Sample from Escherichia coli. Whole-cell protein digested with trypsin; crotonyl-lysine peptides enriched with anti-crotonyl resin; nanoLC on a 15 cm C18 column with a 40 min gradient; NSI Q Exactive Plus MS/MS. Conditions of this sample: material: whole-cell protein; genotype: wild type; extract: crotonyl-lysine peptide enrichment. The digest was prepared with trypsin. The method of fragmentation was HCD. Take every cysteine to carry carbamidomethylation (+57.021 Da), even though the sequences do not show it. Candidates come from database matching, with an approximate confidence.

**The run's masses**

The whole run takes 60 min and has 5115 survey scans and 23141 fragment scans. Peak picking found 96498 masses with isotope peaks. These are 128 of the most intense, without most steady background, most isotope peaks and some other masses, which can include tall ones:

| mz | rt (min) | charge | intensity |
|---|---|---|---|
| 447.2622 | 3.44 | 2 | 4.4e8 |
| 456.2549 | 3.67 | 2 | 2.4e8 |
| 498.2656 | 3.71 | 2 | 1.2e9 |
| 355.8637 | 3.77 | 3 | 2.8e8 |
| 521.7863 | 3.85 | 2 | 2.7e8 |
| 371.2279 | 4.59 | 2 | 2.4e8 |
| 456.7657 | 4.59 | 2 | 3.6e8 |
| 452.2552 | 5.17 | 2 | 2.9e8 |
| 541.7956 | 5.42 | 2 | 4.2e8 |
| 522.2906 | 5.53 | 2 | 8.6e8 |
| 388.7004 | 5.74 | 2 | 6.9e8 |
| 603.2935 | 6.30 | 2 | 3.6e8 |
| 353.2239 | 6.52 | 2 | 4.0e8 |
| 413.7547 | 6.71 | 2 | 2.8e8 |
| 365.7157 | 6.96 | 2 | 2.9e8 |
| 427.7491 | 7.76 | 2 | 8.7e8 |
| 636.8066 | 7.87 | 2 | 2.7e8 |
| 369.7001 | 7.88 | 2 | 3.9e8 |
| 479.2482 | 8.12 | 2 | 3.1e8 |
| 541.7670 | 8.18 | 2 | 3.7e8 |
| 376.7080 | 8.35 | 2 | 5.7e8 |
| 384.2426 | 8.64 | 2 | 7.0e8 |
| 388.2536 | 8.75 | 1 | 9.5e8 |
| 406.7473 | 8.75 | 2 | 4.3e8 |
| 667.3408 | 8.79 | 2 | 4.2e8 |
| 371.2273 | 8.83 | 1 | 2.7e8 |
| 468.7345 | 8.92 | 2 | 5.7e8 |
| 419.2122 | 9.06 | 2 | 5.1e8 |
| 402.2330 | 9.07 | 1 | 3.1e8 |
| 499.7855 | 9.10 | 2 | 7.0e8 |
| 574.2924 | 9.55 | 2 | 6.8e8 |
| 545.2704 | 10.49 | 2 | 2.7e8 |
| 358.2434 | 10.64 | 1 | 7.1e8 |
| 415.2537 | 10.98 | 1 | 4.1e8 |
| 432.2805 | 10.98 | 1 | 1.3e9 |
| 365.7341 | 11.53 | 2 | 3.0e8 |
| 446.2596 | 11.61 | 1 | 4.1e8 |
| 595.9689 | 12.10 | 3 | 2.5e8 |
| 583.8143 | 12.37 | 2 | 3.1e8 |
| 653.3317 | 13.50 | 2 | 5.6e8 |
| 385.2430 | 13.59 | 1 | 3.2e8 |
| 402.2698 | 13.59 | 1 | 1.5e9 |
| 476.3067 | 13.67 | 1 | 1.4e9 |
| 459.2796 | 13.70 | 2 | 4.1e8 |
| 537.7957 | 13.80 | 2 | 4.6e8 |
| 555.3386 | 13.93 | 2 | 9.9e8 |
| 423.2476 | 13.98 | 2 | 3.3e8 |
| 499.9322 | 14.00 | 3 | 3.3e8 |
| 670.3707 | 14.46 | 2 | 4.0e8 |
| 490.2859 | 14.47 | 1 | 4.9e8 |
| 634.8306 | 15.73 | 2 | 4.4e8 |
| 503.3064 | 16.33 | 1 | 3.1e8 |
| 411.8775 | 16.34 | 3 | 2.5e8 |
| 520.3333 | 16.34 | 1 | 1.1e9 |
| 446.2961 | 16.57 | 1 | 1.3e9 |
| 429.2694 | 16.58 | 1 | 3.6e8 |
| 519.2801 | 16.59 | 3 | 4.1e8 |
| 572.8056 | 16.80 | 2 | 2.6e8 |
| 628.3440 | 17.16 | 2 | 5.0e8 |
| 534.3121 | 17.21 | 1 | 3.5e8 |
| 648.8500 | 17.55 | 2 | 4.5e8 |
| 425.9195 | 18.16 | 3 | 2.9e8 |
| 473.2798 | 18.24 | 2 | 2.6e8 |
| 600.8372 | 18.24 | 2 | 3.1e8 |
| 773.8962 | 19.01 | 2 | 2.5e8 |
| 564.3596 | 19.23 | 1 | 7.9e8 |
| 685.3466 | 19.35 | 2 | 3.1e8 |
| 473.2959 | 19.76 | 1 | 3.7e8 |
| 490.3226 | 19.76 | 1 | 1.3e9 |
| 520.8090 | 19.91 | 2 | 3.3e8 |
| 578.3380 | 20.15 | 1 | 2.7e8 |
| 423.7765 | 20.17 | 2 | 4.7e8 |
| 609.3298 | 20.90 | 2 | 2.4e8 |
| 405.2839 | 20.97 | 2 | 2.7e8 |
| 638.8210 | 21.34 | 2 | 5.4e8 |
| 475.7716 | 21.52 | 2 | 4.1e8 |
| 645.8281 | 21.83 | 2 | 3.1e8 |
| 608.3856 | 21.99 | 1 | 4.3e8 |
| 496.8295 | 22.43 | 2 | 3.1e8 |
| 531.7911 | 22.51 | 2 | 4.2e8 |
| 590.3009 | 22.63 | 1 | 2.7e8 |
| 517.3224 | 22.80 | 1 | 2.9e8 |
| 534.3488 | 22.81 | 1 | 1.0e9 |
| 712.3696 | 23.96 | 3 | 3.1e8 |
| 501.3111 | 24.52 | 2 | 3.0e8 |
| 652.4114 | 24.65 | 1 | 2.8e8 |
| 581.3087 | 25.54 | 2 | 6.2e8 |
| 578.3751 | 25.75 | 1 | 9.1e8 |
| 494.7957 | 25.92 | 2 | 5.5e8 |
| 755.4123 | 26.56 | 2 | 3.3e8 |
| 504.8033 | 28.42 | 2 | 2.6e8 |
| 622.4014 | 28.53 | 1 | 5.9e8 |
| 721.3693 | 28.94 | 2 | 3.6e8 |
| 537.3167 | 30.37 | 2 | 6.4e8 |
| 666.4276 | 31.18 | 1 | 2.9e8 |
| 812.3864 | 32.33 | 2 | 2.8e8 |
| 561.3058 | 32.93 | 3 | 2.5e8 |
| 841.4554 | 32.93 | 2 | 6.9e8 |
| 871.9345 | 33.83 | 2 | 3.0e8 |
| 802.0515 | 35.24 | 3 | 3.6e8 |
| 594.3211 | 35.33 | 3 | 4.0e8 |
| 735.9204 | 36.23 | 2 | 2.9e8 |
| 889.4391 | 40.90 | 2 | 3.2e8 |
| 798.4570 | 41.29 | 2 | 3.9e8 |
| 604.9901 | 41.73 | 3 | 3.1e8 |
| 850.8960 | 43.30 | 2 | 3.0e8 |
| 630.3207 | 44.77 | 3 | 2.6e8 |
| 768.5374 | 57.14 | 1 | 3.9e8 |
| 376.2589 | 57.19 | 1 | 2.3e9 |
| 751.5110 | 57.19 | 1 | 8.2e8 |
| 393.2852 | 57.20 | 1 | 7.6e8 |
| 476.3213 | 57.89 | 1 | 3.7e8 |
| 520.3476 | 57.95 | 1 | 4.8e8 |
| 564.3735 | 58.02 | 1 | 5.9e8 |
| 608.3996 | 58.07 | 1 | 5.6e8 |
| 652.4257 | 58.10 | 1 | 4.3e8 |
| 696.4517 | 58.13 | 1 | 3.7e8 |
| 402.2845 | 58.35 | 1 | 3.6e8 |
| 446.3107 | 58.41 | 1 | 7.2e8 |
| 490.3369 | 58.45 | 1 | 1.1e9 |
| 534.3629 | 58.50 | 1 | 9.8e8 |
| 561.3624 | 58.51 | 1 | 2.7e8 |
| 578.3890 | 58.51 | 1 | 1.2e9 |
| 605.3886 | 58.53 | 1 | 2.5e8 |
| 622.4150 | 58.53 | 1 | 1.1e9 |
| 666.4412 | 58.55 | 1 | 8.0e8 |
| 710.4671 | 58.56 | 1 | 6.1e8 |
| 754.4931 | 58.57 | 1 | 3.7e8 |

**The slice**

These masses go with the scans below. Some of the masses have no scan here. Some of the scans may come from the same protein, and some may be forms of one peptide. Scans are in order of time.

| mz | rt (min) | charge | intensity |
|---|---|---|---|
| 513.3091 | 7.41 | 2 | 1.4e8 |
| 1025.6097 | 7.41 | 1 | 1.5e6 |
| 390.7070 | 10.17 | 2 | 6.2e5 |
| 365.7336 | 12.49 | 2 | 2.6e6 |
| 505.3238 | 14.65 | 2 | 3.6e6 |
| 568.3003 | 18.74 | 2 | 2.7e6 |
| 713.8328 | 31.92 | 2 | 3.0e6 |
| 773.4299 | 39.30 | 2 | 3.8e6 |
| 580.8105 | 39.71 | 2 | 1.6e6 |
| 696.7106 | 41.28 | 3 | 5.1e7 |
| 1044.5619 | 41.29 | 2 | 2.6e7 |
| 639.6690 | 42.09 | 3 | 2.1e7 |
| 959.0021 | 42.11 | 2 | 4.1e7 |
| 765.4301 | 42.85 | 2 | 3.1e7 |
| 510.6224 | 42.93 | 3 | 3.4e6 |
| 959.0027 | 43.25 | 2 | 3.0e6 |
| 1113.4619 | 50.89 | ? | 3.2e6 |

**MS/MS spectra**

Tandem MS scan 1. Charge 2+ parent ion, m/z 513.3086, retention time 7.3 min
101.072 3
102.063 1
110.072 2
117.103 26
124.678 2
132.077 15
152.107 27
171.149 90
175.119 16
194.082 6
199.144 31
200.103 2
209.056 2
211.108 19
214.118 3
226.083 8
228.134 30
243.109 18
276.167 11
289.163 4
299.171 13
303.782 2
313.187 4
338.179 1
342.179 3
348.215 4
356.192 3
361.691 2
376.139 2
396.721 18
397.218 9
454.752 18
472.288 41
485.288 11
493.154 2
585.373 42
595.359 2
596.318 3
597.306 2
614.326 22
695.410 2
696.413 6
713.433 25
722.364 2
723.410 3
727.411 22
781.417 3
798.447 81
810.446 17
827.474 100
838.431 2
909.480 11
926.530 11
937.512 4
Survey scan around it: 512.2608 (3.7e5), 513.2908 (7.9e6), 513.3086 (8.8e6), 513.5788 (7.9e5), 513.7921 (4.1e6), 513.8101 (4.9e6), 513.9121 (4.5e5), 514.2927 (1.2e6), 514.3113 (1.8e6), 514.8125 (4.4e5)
Top candidate: VVNQIK[+68.0262]TR 0.99
From: Elongation factor G (fusA, P0A6N0)
Fragment ions:
- 101.072: immonium Q
- 171.149: a2+
- 175.119: y1+
- 199.144: b2+
- 214.118: int VN
- 243.109: int NQ
- 276.167: y2+
- 313.187: b3+
- 342.179: int VNQ
- 348.215: y5-H2O++
- 356.192: int NQI
- 472.288: y3+
- 585.373: y4+
- 713.433: y5+
- 810.446: y6-NH3+
- 827.474: y6+

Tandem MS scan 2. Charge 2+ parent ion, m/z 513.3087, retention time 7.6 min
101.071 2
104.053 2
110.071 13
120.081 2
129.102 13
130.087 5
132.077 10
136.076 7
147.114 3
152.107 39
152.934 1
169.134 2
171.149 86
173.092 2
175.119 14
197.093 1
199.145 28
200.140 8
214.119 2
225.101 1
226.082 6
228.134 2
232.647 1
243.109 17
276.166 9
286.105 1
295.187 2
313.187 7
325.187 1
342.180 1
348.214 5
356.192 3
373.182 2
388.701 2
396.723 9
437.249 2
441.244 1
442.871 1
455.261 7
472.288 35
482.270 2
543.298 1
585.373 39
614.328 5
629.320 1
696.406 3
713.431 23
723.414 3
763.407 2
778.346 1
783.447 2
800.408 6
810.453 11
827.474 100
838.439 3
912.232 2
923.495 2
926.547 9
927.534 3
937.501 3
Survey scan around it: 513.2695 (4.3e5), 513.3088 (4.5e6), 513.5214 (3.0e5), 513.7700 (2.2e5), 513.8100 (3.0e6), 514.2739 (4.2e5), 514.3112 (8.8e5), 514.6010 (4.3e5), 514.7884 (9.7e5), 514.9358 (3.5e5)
The same precursor as scan 1 and at about the same time. Shared peaks include scan 1's b2+, b3+, y1+, y2+, y3+, y4+, y5+ and y6+.
Top candidate: VVNQIK[+68.0262]TR 0.99
From: Elongation factor G (fusA, P0A6N0)
Fragment ions:
- 101.071: immonium Q
- 171.149: a2+
- 175.119: y1+
- 199.145: b2+
- 214.119: int VN
- 243.109: int NQ
- 276.166: y2+
- 313.187: b3+
- 342.180: int VNQ
- 348.214: y5-H2O++
- 356.192: int NQI
- 441.244: b4+
- 455.261: y3-NH3+
- 472.288: y3+
- 585.373: y4+
- 696.406: y5-NH3+
- 713.431: y5+
- 810.453: y6-NH3+
- 827.474: y6+
- 926.547: y7+

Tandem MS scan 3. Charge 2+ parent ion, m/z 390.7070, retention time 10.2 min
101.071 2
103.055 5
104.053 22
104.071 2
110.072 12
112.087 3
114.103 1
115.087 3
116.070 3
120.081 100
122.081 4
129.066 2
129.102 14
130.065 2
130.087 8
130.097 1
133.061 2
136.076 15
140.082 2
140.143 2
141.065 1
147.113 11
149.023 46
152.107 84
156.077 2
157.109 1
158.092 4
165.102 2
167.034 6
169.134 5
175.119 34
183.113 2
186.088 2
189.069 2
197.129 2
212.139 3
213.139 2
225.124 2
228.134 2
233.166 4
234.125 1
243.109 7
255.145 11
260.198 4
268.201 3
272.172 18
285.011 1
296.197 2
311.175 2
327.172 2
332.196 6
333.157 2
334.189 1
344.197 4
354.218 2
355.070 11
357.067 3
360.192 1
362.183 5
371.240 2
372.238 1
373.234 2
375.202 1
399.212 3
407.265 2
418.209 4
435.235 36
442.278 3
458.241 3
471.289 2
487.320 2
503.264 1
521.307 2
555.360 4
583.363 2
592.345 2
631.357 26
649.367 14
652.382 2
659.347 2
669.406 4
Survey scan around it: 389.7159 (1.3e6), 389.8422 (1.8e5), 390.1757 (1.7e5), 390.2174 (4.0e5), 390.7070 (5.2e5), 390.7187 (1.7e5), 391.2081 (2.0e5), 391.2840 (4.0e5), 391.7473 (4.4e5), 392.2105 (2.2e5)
Top candidate: MGANFLK 0.99
From: Elongation factor G (fusA, P0A6N0)
Fragment ions:
- 104.053: immonium M
- 120.081: immonium F
- 129.102: y1-H2O+
- 130.087: y1-NH3+
- 147.113: y1+
- 189.069: b2+
- 243.109: int GAN
- 260.198: y2+
- 333.157: int ANF
- 375.202: int NFL
- 407.265: y3+
- 521.307: y4+
- 592.345: y5+
- 649.367: y6+

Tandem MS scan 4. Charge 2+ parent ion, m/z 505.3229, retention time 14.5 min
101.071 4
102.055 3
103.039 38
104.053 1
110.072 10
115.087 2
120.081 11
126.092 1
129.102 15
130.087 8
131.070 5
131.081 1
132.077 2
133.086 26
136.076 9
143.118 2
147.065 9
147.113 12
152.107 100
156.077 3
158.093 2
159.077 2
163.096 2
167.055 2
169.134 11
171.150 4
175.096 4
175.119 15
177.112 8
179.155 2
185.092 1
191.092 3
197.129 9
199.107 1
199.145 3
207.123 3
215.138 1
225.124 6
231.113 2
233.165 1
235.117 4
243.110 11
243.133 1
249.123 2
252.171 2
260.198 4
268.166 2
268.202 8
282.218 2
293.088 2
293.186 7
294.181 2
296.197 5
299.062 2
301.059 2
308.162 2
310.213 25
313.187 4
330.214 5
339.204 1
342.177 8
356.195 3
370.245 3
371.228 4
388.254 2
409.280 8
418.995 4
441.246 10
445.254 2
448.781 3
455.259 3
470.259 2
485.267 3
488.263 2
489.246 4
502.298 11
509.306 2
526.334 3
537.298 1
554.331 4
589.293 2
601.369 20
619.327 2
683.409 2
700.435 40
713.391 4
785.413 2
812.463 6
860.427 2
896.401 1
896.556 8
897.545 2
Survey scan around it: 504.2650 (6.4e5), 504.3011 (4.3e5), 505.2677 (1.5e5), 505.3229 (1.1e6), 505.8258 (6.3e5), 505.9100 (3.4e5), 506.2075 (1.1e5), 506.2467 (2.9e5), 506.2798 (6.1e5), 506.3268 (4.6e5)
Top candidate: LK[+68.0262]VVNQIK 0.90
From: Elongation factor G (fusA, P0A6N0)
Fragment ions:
- 101.071: immonium Q
- 129.102: y1-H2O+
- 130.087: y1-NH3+
- 147.113: y1+
- 260.198: y2+
- 282.218: a2+
- 293.186: b2-NH3+
- 310.213: b2+
- 313.187: int VVN
- 342.177: int VNQ
- 356.195: int NQI
- 370.245: y3-H2O+
- 371.228: y3-NH3+
- 388.254: y3+
- 409.280: b3+
- 441.246: int VVNQ
- 448.781: y7++
- 455.259: int VNQI
- 485.267: y4-NH3+
- 502.298: y4+
- 509.306: int K[+68.0262]VVN
- 601.369: y5+
- 683.409: y6-NH3+
- 700.435: y6+
- 896.556: y7+

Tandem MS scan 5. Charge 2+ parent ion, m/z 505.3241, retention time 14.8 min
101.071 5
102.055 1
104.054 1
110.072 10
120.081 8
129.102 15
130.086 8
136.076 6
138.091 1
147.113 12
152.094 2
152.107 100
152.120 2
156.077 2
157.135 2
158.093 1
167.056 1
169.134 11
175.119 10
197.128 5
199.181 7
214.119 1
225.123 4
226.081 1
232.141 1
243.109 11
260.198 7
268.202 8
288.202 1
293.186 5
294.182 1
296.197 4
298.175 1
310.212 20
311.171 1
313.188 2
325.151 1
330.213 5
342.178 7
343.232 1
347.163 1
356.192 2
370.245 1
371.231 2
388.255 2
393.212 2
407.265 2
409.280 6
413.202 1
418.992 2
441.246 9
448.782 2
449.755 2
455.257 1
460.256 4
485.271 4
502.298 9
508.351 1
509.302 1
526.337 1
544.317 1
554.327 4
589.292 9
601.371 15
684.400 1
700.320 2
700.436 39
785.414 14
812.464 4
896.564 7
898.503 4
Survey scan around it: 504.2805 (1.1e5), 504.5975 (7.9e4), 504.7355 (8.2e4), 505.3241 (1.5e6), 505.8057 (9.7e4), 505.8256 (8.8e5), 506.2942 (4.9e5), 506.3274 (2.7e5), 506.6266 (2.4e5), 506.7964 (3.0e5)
The same precursor as scan 4 and at about the same time. Shared peaks include scan 4's y1+, y2+, y3+, y4+, y5+, y6+, y7+ and y7++.
Top candidate: LK[+68.0262]VVNQIK 0.90
From: Elongation factor G (fusA, P0A6N0)
Fragment ions:
- 101.071: immonium Q
- 129.102: y1-H2O+
- 130.086: y1-NH3+
- 147.113: y1+
- 260.198: y2+
- 293.186: b2-NH3+
- 310.212: b2+
- 313.188: int VVN
- 342.178: int VNQ
- 356.192: int NQI
- 370.245: y3-H2O+
- 371.231: y3-NH3+
- 388.255: y3+
- 409.280: b3+
- 441.246: int VVNQ
- 448.782: y7++
- 485.271: y4-NH3+
- 502.298: y4+
- 508.351: b4+
- 601.371: y5+
- 700.436: y6+
- 896.564: y7+

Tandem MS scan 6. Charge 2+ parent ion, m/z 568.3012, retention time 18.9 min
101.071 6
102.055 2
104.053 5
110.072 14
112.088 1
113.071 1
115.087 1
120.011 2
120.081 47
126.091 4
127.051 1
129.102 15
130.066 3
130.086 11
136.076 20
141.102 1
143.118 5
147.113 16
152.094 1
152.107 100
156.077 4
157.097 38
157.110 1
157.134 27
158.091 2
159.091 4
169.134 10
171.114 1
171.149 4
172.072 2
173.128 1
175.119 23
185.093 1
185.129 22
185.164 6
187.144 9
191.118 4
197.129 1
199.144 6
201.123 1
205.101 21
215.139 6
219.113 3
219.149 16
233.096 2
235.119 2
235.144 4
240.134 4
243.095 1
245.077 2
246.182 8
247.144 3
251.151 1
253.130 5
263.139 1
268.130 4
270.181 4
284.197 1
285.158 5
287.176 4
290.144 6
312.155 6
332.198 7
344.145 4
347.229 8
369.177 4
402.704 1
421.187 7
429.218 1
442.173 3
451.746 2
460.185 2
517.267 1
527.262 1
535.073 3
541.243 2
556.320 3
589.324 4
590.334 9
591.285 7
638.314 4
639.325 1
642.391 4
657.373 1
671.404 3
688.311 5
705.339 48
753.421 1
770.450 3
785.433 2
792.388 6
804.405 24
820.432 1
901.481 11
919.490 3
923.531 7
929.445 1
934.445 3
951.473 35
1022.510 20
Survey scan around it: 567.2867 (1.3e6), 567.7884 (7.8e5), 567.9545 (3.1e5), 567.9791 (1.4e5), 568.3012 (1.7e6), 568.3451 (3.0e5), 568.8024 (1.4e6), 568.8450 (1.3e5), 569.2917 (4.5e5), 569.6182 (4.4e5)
Top candidate: IAFVNK[+42.0106]MDR 0.90
From: Elongation factor G (fusA, P0A6N0)
Fragment ions:
- 104.053: immonium M
- 112.088: immonium R-NH3
- 120.081: immonium F
- 126.091: immonium K(ac)-NH3
- 143.118: immonium K(ac)
- 157.110: y1-H2O+
- 157.134: a2+
- 158.091: y1-NH3+
- 175.119: y1+
- 185.129: b2+
- 290.144: y2+
- 332.198: b3+
- 402.704: y6++
- 421.187: y3+
- 688.311: y5-NH3+
- 705.339: y5+
- 804.405: y6+
- 934.445: y7-NH3+
- 951.473: y7+
- 1022.510: y8+

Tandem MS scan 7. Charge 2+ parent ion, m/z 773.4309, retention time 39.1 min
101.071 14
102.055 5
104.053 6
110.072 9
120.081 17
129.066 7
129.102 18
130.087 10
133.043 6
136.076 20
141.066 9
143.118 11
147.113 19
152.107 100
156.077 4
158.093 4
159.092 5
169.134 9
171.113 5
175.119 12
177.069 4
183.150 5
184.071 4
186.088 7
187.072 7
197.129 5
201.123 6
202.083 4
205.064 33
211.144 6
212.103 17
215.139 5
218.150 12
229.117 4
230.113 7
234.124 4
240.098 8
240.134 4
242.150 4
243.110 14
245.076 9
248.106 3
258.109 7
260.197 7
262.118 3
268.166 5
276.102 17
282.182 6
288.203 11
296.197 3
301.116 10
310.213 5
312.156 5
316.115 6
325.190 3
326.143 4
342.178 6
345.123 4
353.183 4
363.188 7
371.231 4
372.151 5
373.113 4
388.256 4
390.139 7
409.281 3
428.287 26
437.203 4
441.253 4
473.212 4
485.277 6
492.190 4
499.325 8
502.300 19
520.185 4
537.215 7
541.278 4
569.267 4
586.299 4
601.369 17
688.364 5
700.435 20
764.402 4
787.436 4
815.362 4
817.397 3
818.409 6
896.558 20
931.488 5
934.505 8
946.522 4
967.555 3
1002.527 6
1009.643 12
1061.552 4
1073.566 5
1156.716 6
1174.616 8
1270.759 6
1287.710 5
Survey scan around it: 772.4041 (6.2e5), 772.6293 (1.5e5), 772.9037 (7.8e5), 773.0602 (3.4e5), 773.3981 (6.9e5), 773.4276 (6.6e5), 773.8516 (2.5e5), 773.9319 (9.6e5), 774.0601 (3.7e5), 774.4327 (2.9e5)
Relative to scan 5, the neutral mass is about 536.21 Da heavier. Shared peaks include scan 5's y1+, y2+, y3+, y4+, y5+, y6+ and y7+.
Top candidate: M[+15.9949]GANFLK[+68.0262]VVNQIK 0.90
From: Elongation factor G (fusA, P0A6N0)
Fragment ions:
- 101.071: immonium Q
- 104.053: immonium M
- 120.081: immonium F
- 129.102: y1-H2O+
- 130.087: y1-NH3+
- 141.066: b2-CH4SO+
- 147.113: y1+
- 177.069: a2+
- 205.064: b2+
- 212.103: b3-CH4SO+
- 243.110: int GAN
- 248.106: a3+
- 260.197: y2+
- 276.102: b3+
- 342.178: int VNQ
- 371.231: y3-NH3+
- 388.256: y3+
- 409.281: int LK[+68.0262]V
- 473.212: b5-CH4SO+
- 485.277: y4-NH3+
- 502.300: y4+
- 520.185: b5-NH3+
- 537.215: b5+
- 586.299: b6-CH4SO+
- 601.369: y5+
- 700.435: y6+
- 896.558: y7+
- 1009.643: y8+
- 1156.716: y9+
- 1270.759: y10+

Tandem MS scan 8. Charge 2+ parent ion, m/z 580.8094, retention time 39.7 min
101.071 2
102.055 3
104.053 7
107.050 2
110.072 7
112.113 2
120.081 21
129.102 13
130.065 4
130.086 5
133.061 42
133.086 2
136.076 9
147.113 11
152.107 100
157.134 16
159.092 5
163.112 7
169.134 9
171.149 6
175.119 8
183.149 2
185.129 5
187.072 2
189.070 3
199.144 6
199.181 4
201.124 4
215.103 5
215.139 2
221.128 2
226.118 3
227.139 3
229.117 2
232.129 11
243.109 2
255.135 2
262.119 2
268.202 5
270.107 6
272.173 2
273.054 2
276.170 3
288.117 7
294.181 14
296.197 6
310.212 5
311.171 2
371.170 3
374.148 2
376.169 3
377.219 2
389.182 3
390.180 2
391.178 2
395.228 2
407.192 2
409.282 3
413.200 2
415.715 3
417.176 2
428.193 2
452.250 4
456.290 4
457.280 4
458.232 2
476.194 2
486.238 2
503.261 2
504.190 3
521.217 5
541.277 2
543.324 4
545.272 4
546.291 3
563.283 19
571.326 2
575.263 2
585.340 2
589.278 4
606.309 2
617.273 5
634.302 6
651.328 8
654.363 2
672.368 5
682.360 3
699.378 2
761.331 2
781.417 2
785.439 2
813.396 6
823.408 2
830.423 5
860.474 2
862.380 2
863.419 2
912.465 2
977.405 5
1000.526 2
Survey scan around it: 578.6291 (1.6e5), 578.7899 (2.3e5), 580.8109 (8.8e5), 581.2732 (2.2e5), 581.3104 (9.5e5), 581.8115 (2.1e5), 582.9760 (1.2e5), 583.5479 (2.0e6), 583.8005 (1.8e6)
Top candidate: MGANFLK[+68.0262]VVN 0.90
From: Elongation factor G (fusA, P0A6N0)
Fragment ions:
- 104.053: immonium M
- 120.081: immonium F
- 133.061: y1+
- 189.070: b2+
- 215.103: y2-NH3+
- 232.129: y2+
- 243.109: int GAN
- 374.148: b4+
- 390.180: int GANF
- 409.282: int LK[+68.0262]V
- 415.715: b7++
- 457.280: int FLK[+68.0262]
- 504.190: b5-NH3+
- 521.217: b5+
- 571.326: int NFLK[+68.0262]
- 606.309: a6+
- 617.273: b6-NH3+
- 634.302: b6+
- 813.396: b7-NH3+
- 830.423: b7+
- 912.465: b8-NH3+

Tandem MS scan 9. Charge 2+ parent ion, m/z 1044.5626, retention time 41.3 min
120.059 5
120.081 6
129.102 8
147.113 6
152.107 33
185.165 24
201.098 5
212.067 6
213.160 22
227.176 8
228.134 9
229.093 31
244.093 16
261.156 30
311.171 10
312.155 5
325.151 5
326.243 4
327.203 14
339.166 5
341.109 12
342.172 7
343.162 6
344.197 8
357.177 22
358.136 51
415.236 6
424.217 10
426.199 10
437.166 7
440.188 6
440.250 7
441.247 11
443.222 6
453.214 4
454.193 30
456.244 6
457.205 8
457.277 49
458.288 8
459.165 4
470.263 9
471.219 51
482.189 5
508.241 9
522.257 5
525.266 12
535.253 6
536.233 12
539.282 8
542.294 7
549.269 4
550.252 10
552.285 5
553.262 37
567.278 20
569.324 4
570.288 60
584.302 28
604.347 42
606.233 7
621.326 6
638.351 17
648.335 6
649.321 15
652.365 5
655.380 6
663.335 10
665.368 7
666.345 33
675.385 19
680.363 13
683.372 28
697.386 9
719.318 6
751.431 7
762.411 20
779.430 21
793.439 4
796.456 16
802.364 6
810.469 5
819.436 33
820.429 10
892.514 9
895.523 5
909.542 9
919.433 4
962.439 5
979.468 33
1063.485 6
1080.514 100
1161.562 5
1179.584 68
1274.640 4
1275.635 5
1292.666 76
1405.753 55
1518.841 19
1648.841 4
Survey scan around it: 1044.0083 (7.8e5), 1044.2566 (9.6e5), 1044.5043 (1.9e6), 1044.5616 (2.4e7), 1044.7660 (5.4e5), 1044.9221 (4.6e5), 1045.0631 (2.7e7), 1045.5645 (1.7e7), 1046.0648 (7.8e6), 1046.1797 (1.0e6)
Top candidate: VLNNEIILVTCGSAFK[+68.0262]NK 0.99
From: Elongation factor G (fusA, P0A6N0)
Fragment ions:
- 120.081: immonium F
- 129.102: y1-H2O+
- 147.113: y1+
- 185.165: a2+
- 201.098: int NN-CO
- 213.160: b2+
- 227.176: int II
- 228.134: int LN
- 229.093: int NN
- 244.093: int NE
- 261.156: y2+
- 311.171: int K[+68.0262]N
- 326.243: int ILV
- 327.203: b3+
- 339.166: int NEI-H2O
- 344.197: int FK[+68.0262]
- 357.177: int NEI
- 358.136: int NNE
- 415.236: int AFK[+68.0262]
- 424.217: b4-NH3+
- 440.250: y3-NH3+
- 441.247: b4+
- 457.277: y3+
- 470.263: int NEII
- 471.219: int LNNE
- 542.294: a5+
- 553.262: b5-NH3+
- 570.288: b5+
- 604.347: y4+
- 655.380: a6+
- 665.368: b6-H2O+
- 666.345: b6-NH3+
- 675.385: y5+
- 683.372: b6+
- 762.411: y6+
- 779.430: b7-NH3+
- 796.456: b7+
- 819.436: y7+
- 892.514: b8-NH3+
- 909.542: b8+
- 962.439: y8-NH3+
- 979.468: y8+
- 1063.485: y9-NH3+
- 1080.514: y9+
- 1161.562: y10-H2O+
- 1179.584: y10+
- 1275.635: y11-NH3+
- 1292.666: y11+
- 1405.753: y12+
- 1518.841: y13+

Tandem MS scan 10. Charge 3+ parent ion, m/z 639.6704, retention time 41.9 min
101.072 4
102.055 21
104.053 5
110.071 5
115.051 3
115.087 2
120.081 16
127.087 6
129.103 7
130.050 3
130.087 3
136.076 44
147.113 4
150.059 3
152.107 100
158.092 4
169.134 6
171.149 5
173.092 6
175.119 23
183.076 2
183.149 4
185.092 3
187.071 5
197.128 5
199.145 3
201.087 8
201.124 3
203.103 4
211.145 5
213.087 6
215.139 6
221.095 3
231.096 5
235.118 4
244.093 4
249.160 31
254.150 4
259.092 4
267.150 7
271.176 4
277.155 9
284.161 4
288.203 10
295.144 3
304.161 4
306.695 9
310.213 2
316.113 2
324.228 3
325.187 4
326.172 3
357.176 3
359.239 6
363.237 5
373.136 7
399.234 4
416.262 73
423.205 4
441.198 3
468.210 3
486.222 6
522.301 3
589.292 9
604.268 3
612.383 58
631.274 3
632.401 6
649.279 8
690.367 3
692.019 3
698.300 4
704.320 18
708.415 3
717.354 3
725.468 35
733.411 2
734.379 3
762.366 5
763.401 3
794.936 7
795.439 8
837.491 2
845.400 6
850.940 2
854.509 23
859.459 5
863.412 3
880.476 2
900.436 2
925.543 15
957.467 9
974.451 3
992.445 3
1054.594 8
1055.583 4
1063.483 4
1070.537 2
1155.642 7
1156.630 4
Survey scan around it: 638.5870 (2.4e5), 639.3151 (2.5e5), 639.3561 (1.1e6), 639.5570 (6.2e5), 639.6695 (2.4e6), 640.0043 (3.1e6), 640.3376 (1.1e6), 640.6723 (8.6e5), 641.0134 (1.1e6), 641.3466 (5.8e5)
Top candidate: YLGGEELTEAEIK[+68.0262]GALR 0.99
From: Elongation factor G (fusA, P0A6N0)
Fragment ions:
- 102.055: immonium E
- 115.051: int GG
- 136.076: immonium Y
- 158.092: y1-NH3+
- 173.092: int EA-CO
- 175.119: y1+
- 183.076: int EA-H2O
- 187.071: int GE
- 197.128: int LT-H2O
- 201.087: int EA
- 203.103: int TE-CO
- 213.087: int TE-H2O
- 215.139: int LT
- 231.096: int TE
- 244.093: int GGE
- 249.160: a2+
- 254.150: int K[+68.0262]G
- 259.092: int EE
- 271.176: y2-NH3+
- 277.155: b2+
- 288.203: y2+
- 306.695: y5++
- 310.213: int IK[+68.0262]
- 316.113: int GEE
- 325.187: int K[+68.0262]GA
- 357.176: int LGGE
- 359.239: y3+
- 363.237: y6++
- 373.136: int GGEE
- 399.234: y4-NH3+
- 416.262: y4+
- 612.383: y5+
- 631.274: b6-H2O+
- 649.279: b6+
- 725.468: y6+
- 762.366: b7+
- 837.491: y7-NH3+
- 845.400: b8-H2O+
- 854.509: y7+
- 863.412: b8+
- 925.543: y8+
- 974.451: b9-H2O+
- 1054.594: y9+
- 1155.642: y10+

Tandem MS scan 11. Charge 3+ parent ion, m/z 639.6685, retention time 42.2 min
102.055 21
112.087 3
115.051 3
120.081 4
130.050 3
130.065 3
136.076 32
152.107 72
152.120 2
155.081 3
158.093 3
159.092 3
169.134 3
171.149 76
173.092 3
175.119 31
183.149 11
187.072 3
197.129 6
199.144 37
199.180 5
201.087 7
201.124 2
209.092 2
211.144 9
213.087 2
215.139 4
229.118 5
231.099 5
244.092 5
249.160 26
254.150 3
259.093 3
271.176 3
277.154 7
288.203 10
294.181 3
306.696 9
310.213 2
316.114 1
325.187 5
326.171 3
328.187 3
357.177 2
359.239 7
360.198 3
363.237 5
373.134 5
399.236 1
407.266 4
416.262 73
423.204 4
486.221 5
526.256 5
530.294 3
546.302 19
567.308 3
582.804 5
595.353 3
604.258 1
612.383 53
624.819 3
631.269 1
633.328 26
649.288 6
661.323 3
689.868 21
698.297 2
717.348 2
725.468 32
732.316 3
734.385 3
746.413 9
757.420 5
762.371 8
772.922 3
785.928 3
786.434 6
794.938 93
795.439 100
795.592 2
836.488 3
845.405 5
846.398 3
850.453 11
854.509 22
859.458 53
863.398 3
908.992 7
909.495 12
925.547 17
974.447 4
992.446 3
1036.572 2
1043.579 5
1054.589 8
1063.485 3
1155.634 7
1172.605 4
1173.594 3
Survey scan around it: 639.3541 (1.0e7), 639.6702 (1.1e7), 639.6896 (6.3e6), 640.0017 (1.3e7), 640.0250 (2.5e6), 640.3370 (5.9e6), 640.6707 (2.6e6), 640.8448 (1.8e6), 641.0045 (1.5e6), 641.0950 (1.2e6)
The same precursor as scan 10 and at about the same time. Recurring here: that scan's y5+, y5++, y6+, y6++, y7+, y8+, y9+ and y10+.
Top candidate: YLGGEELTEAEIK[+68.0262]GALR 0.99
From: Elongation factor G (fusA, P0A6N0)
Fragment ions:
- 102.055: immonium E
- 112.087: immonium R-NH3
- 136.076: immonium Y
- 158.093: y1-NH3+
- 175.119: y1+
- 244.092: int GGE
- 249.160: a2+
- 271.176: y2-NH3+
- 277.154: b2+
- 288.203: y2+
- 306.696: y5++
- 316.114: int GEE
- 325.187: int K[+68.0262]GA
- 357.177: int LGGE
- 359.239: y3+
- 363.237: y6++
- 373.134: int GGEE
- 399.236: y4-NH3+
- 416.262: y4+
- 595.353: y5-NH3+
- 612.383: y5+
- 631.269: b6-H2O+
- 649.288: b6+
- 725.468: y6+
- 762.371: b7+
- 836.488: y7-H2O+
- 845.405: b8-H2O+
- 854.509: y7+
- 925.547: y8+
- 974.447: b9-H2O+
- 992.446: b9+
- 1036.572: y9-H2O+
- 1054.589: y9+
- 1063.485: b10+
- 1155.634: y10+

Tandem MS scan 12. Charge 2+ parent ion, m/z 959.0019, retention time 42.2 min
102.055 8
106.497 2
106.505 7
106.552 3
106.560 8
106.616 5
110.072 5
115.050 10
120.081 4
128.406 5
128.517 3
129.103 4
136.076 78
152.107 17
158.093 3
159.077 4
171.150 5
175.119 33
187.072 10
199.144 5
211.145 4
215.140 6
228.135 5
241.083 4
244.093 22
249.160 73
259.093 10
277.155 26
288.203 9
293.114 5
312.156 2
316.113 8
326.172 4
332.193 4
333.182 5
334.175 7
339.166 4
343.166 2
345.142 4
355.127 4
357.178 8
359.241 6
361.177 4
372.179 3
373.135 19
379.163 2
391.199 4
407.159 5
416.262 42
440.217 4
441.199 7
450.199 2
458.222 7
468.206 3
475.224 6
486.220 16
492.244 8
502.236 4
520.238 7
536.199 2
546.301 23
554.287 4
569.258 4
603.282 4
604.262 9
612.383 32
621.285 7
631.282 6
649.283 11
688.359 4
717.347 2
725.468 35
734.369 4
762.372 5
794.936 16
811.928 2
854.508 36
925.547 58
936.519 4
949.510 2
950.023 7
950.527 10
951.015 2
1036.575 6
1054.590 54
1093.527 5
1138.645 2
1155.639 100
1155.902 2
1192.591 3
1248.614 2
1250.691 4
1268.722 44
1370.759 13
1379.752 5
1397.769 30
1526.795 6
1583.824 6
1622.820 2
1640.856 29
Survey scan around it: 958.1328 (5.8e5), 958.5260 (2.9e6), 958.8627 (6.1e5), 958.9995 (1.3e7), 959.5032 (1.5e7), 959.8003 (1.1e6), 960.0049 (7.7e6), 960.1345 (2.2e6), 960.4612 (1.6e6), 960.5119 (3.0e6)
Same neutral mass as scan 10, at another charge and at about the same time. The peaks in common include scan 10's y3+, y4+, y5+, y6+, y7+, y8+, y9+ and y10+.
Top candidate: YLGGEELTEAEIK[+68.0262]GALR 0.99
From: Elongation factor G (fusA, P0A6N0)
Fragment ions:
- 102.055: immonium E
- 115.050: int GG
- 136.076: immonium Y
- 158.093: y1-NH3+
- 159.077: int GE-CO
- 175.119: y1+
- 187.072: int GE
- 215.140: int LT
- 228.135: int LGG
- 241.083: int EE-H2O
- 244.093: int GGE
- 249.160: a2+
- 259.093: int EE
- 277.155: b2+
- 288.203: y2+
- 316.113: int GEE
- 334.175: b3+
- 357.178: int LGGE
- 359.241: y3+
- 372.179: int EEL
- 373.135: int GGEE
- 391.199: b4+
- 416.262: y4+
- 492.244: a5+
- 520.238: b5+
- 612.383: y5+
- 621.285: a6+
- 649.283: b6+
- 725.468: y6+
- 734.369: a7+
- 762.372: b7+
- 811.928: y15-H2O++
- 854.508: y7+
- 925.547: y8+
- 1036.575: y9-H2O+
- 1054.590: y9+
- 1155.639: y10+
- 1268.722: y11+
- 1379.752: y12-H2O+
- 1397.769: y12+
- 1526.795: y13+
- 1583.824: y14+
- 1640.856: y15+

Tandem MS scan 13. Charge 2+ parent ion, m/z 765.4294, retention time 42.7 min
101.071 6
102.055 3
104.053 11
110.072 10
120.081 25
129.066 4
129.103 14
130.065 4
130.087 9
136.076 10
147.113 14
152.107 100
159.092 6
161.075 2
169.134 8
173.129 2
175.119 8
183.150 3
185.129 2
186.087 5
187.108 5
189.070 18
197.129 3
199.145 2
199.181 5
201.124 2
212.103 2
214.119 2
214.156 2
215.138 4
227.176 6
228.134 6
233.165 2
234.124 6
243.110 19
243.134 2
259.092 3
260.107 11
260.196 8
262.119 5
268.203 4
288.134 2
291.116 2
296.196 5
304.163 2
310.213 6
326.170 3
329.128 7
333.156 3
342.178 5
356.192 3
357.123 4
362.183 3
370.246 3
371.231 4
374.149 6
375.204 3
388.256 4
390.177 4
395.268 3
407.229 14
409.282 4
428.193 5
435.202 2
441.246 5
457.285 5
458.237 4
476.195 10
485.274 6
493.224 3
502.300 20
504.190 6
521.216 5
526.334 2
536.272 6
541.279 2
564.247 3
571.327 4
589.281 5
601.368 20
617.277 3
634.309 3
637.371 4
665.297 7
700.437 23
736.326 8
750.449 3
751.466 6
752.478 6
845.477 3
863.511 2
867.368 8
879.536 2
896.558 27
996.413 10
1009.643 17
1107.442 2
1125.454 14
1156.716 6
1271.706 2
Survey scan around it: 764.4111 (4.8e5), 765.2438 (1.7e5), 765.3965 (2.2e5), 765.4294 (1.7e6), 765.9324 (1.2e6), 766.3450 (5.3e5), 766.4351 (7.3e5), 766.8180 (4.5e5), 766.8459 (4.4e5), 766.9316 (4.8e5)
Against scan 7, this peptide measures about 16.00 Da lighter. Shared peaks include that scan's y2+, y3+, y4+, y5+, y6+, y7+, y8+ and y9+. Shifted by that mass: scan 7's b5+ to 521.216.
Top candidate: MGANFLK[+68.0262]VVNQIK 0.99
From: Elongation factor G (fusA, P0A6N0)
Fragment ions:
- 101.071: immonium Q
- 104.053: immonium M
- 120.081: immonium F
- 129.103: y1-H2O+
- 130.087: y1-NH3+
- 147.113: y1+
- 161.075: a2+
- 189.070: b2+
- 243.110: int GAN
- 260.107: b3+
- 260.196: y2+
- 333.156: int ANF
- 342.178: int VNQ
- 356.192: int NQI
- 357.123: b4-NH3+
- 370.246: y3-H2O+
- 371.231: y3-NH3+
- 374.149: b4+
- 375.204: int NFL
- 388.256: y3+
- 390.177: int GANF
- 395.268: int K[+68.0262]VV
- 409.282: int LK[+68.0262]V
- 441.246: int VVNQ
- 457.285: int FLK[+68.0262]
- 485.274: y4-NH3+
- 493.224: a5+
- 502.300: y4+
- 504.190: b5-NH3+
- 521.216: b5+
- 571.327: int NFLK[+68.0262]
- 601.368: y5+
- 617.277: b6-NH3+
- 634.309: b6+
- 700.437: y6+
- 879.536: y7-NH3+
- 896.558: y7+
- 1009.643: y8+
- 1156.716: y9+

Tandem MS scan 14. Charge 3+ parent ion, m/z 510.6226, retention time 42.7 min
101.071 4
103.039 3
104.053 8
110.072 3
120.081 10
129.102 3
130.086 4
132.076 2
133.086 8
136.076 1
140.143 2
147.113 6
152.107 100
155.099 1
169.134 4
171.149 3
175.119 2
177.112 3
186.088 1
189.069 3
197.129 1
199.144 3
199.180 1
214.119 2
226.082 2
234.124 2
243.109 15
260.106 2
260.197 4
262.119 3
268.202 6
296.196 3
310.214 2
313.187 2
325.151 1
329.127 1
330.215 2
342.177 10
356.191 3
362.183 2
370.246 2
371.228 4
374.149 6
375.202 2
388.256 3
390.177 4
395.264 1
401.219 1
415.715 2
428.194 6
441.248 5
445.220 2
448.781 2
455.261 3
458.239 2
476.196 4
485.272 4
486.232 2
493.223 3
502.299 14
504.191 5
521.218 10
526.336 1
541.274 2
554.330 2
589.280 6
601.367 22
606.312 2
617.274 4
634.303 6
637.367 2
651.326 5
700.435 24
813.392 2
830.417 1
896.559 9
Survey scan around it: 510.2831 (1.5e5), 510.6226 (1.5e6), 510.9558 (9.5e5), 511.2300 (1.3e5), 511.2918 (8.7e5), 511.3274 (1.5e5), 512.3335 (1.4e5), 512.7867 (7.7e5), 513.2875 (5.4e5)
Same neutral mass as scan 13, in a different charge state and at about the same time. Recurring here: scan 13's b6+, y1+, y2+, y3+, y4+, y5+, y6+ and y7+.
Top candidate: MGANFLK[+68.0262]VVNQIK 0.99
From: Elongation factor G (fusA, P0A6N0)
Fragment ions:
- 101.071: immonium Q
- 104.053: immonium M
- 120.081: immonium F
- 129.102: y1-H2O+
- 130.086: y1-NH3+
- 147.113: y1+
- 189.069: b2+
- 243.109: int GAN
- 260.106: b3+
- 260.197: y2+
- 313.187: int VVN
- 342.177: int VNQ
- 356.191: int NQI
- 370.246: y3-H2O+
- 371.228: y3-NH3+
- 374.149: b4+
- 375.202: int NFL
- 388.256: y3+
- 390.177: int GANF
- 395.264: int K[+68.0262]VV
- 415.715: b7++
- 441.248: int VVNQ
- 448.781: y7++
- 455.261: int VNQI
- 485.272: y4-NH3+
- 493.223: a5+
- 502.299: y4+
- 504.191: b5-NH3+
- 521.218: b5+
- 601.367: y5+
- 606.312: a6+
- 617.274: b6-NH3+
- 634.303: b6+
- 700.435: y6+
- 813.392: b7-NH3+
- 830.417: b7+
- 896.559: y7+

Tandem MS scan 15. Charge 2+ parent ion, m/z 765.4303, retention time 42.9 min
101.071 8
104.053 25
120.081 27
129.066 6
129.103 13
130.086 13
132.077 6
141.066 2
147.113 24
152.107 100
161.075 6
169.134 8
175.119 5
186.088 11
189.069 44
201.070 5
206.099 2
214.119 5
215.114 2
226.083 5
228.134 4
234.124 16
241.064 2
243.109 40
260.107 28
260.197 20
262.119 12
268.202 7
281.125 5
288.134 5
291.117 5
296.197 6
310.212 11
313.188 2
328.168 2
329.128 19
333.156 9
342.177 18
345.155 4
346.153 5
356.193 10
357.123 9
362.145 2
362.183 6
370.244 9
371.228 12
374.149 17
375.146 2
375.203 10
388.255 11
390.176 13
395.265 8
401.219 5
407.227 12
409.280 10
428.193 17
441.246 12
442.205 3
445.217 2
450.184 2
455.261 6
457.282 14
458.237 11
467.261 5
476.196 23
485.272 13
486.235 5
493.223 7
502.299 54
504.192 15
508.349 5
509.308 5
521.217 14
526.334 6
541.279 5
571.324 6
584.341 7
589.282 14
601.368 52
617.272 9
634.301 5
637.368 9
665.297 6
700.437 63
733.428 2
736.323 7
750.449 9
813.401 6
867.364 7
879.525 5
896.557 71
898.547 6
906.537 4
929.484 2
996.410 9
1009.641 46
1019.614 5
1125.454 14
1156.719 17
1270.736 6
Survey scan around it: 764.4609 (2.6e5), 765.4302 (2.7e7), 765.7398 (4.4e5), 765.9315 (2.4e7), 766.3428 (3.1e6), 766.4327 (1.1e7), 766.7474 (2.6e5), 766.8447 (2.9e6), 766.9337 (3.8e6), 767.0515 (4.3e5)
Same neutral mass as scan 14, at another charge and at about the same time. Shared peaks include that scan's b6+, y1+, y2+, y3+, y4+, y5+, y6+ and y7+.
Top candidate: MGANFLK[+68.0262]VVNQIK 0.99
From: Elongation factor G (fusA, P0A6N0)
Fragment ions:
- 101.071: immonium Q
- 104.053: immonium M
- 120.081: immonium F
- 129.066: int GA
- 129.103: y1-H2O+
- 130.086: y1-NH3+
- 147.113: y1+
- 161.075: a2+
- 186.088: int AN
- 189.069: b2+
- 214.119: int VN
- 215.114: int NQ-CO
- 234.124: int NF-CO
- 243.109: int NQ
- 260.107: b3+
- 260.197: y2+
- 262.119: int NF
- 268.202: int K[+68.0262]V-CO
- 296.197: int K[+68.0262]V
- 310.212: int LK[+68.0262]
- 313.188: int VVN
- 333.156: int ANF
- 342.177: int VNQ
- 346.153: a4+
- 356.193: int NQI
- 357.123: b4-NH3+
- 370.244: y3-H2O+
- 371.228: y3-NH3+
- 374.149: b4+
- 375.203: int NFL
- 388.255: y3+
- 390.176: int GANF
- 395.265: int K[+68.0262]VV
- 409.280: int LK[+68.0262]V
- 441.246: int VVNQ
- 455.261: int VNQI
- 457.282: int FLK[+68.0262]
- 485.272: y4-NH3+
- 493.223: a5+
- 502.299: y4+
- 504.192: b5-NH3+
- 508.349: int LK[+68.0262]VV
- 509.308: int K[+68.0262]VVN
- 521.217: b5+
- 571.324: int NFLK[+68.0262]
- 584.341: y5-NH3+
- 601.368: y5+
- 617.272: b6-NH3+
- 634.301: b6+
- 700.437: y6+
- 813.401: b7-NH3+
- 879.525: y7-NH3+
- 896.557: y7+
- 929.484: b8+
- 1009.641: y8+
- 1156.719: y9+

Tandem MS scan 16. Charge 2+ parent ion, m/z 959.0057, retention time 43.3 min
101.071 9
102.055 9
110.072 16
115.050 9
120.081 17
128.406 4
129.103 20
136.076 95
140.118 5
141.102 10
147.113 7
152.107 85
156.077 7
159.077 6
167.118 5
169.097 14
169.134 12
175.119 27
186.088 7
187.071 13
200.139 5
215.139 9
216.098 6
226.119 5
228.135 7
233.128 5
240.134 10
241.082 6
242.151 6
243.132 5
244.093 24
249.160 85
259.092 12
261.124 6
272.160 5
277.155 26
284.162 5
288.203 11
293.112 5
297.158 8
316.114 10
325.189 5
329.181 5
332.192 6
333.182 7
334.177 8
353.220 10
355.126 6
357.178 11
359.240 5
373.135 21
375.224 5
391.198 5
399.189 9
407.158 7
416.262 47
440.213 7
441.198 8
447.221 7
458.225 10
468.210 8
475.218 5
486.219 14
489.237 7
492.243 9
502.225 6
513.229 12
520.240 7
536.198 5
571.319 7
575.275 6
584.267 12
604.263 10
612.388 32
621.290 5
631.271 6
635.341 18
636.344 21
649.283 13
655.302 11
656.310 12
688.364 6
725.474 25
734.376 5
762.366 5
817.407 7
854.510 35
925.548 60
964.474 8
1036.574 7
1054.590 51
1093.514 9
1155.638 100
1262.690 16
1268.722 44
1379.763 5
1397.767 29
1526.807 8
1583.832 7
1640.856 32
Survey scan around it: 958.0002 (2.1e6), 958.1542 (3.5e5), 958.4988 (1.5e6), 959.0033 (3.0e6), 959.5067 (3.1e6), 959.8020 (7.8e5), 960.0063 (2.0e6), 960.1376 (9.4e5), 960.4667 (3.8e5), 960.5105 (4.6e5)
The same neutral mass as scan 10, in a different charge state. The peaks in common include scan 10's y3+, y4+, y5+, y6+, y7+, y8+, y9+ and y10+.
Top candidate: YLGGEELTEAEIK[+68.0262]GALR 0.99
From: Elongation factor G (fusA, P0A6N0)
Fragment ions:
- 102.055: immonium E
- 115.050: int GG
- 136.076: immonium Y
- 159.077: int GE-CO
- 175.119: y1+
- 187.071: int GE
- 215.139: int LT
- 228.135: int LGG
- 241.082: int EE-H2O
- 242.151: int GAL
- 243.132: int EL
- 244.093: int GGE
- 249.160: a2+
- 259.092: int EE
- 277.155: b2+
- 288.203: y2+
- 316.114: int GEE
- 325.189: int K[+68.0262]GA
- 334.177: b3+
- 357.178: int LGGE
- 359.240: y3+
- 373.135: int GGEE
- 391.198: b4+
- 416.262: y4+
- 492.243: a5+
- 520.240: b5+
- 612.388: y5+
- 621.290: a6+
- 631.271: b6-H2O+
- 649.283: b6+
- 725.474: y6+
- 734.376: a7+
- 762.366: b7+
- 854.510: y7+
- 925.548: y8+
- 1036.574: y9-H2O+
- 1054.590: y9+
- 1155.638: y10+
- 1268.722: y11+
- 1379.763: y12-H2O+
- 1397.767: y12+
- 1526.807: y13+
- 1583.832: y14+
- 1640.856: y15+

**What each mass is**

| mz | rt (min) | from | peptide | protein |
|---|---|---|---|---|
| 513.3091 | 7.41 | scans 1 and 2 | VVNQIK[+68.0262]TR | fusA |
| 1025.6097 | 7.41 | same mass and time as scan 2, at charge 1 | VVNQIK[+68.0262]TR | fusA |
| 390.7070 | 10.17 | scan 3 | MGANFLK | fusA |
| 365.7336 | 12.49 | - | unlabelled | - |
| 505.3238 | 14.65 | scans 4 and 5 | LK[+68.0262]VVNQIK | fusA |
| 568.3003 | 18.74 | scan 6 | IAFVNK[+42.0106]MDR | fusA |
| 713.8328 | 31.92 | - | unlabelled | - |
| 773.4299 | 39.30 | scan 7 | M[+15.9949]GANFLK[+68.0262]VVNQIK | fusA |
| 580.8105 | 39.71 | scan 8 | MGANFLK[+68.0262]VVN | fusA |
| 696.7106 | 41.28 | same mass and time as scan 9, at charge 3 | VLNNEIILVTCGSAFK[+68.0262]NK | fusA |
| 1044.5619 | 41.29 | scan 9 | VLNNEIILVTCGSAFK[+68.0262]NK | fusA |
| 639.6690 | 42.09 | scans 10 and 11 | YLGGEELTEAEIK[+68.0262]GALR | fusA |
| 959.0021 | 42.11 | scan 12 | YLGGEELTEAEIK[+68.0262]GALR | fusA |
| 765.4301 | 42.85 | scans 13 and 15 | MGANFLK[+68.0262]VVNQIK | fusA |
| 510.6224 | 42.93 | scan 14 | MGANFLK[+68.0262]VVNQIK | fusA |
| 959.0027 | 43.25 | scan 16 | YLGGEELTEAEIK[+68.0262]GALR | fusA |
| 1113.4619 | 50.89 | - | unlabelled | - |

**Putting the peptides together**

- Scans 1, 2, 3, 4, 5, 6, 7, 8, 9, 10, 11, 12, 13, 14, 15 and 16: 8 peptides of Elongation factor G (fusA, P0A6N0). These scans cover residues 138-161, 237-253 and 256-273 of its 704 residues.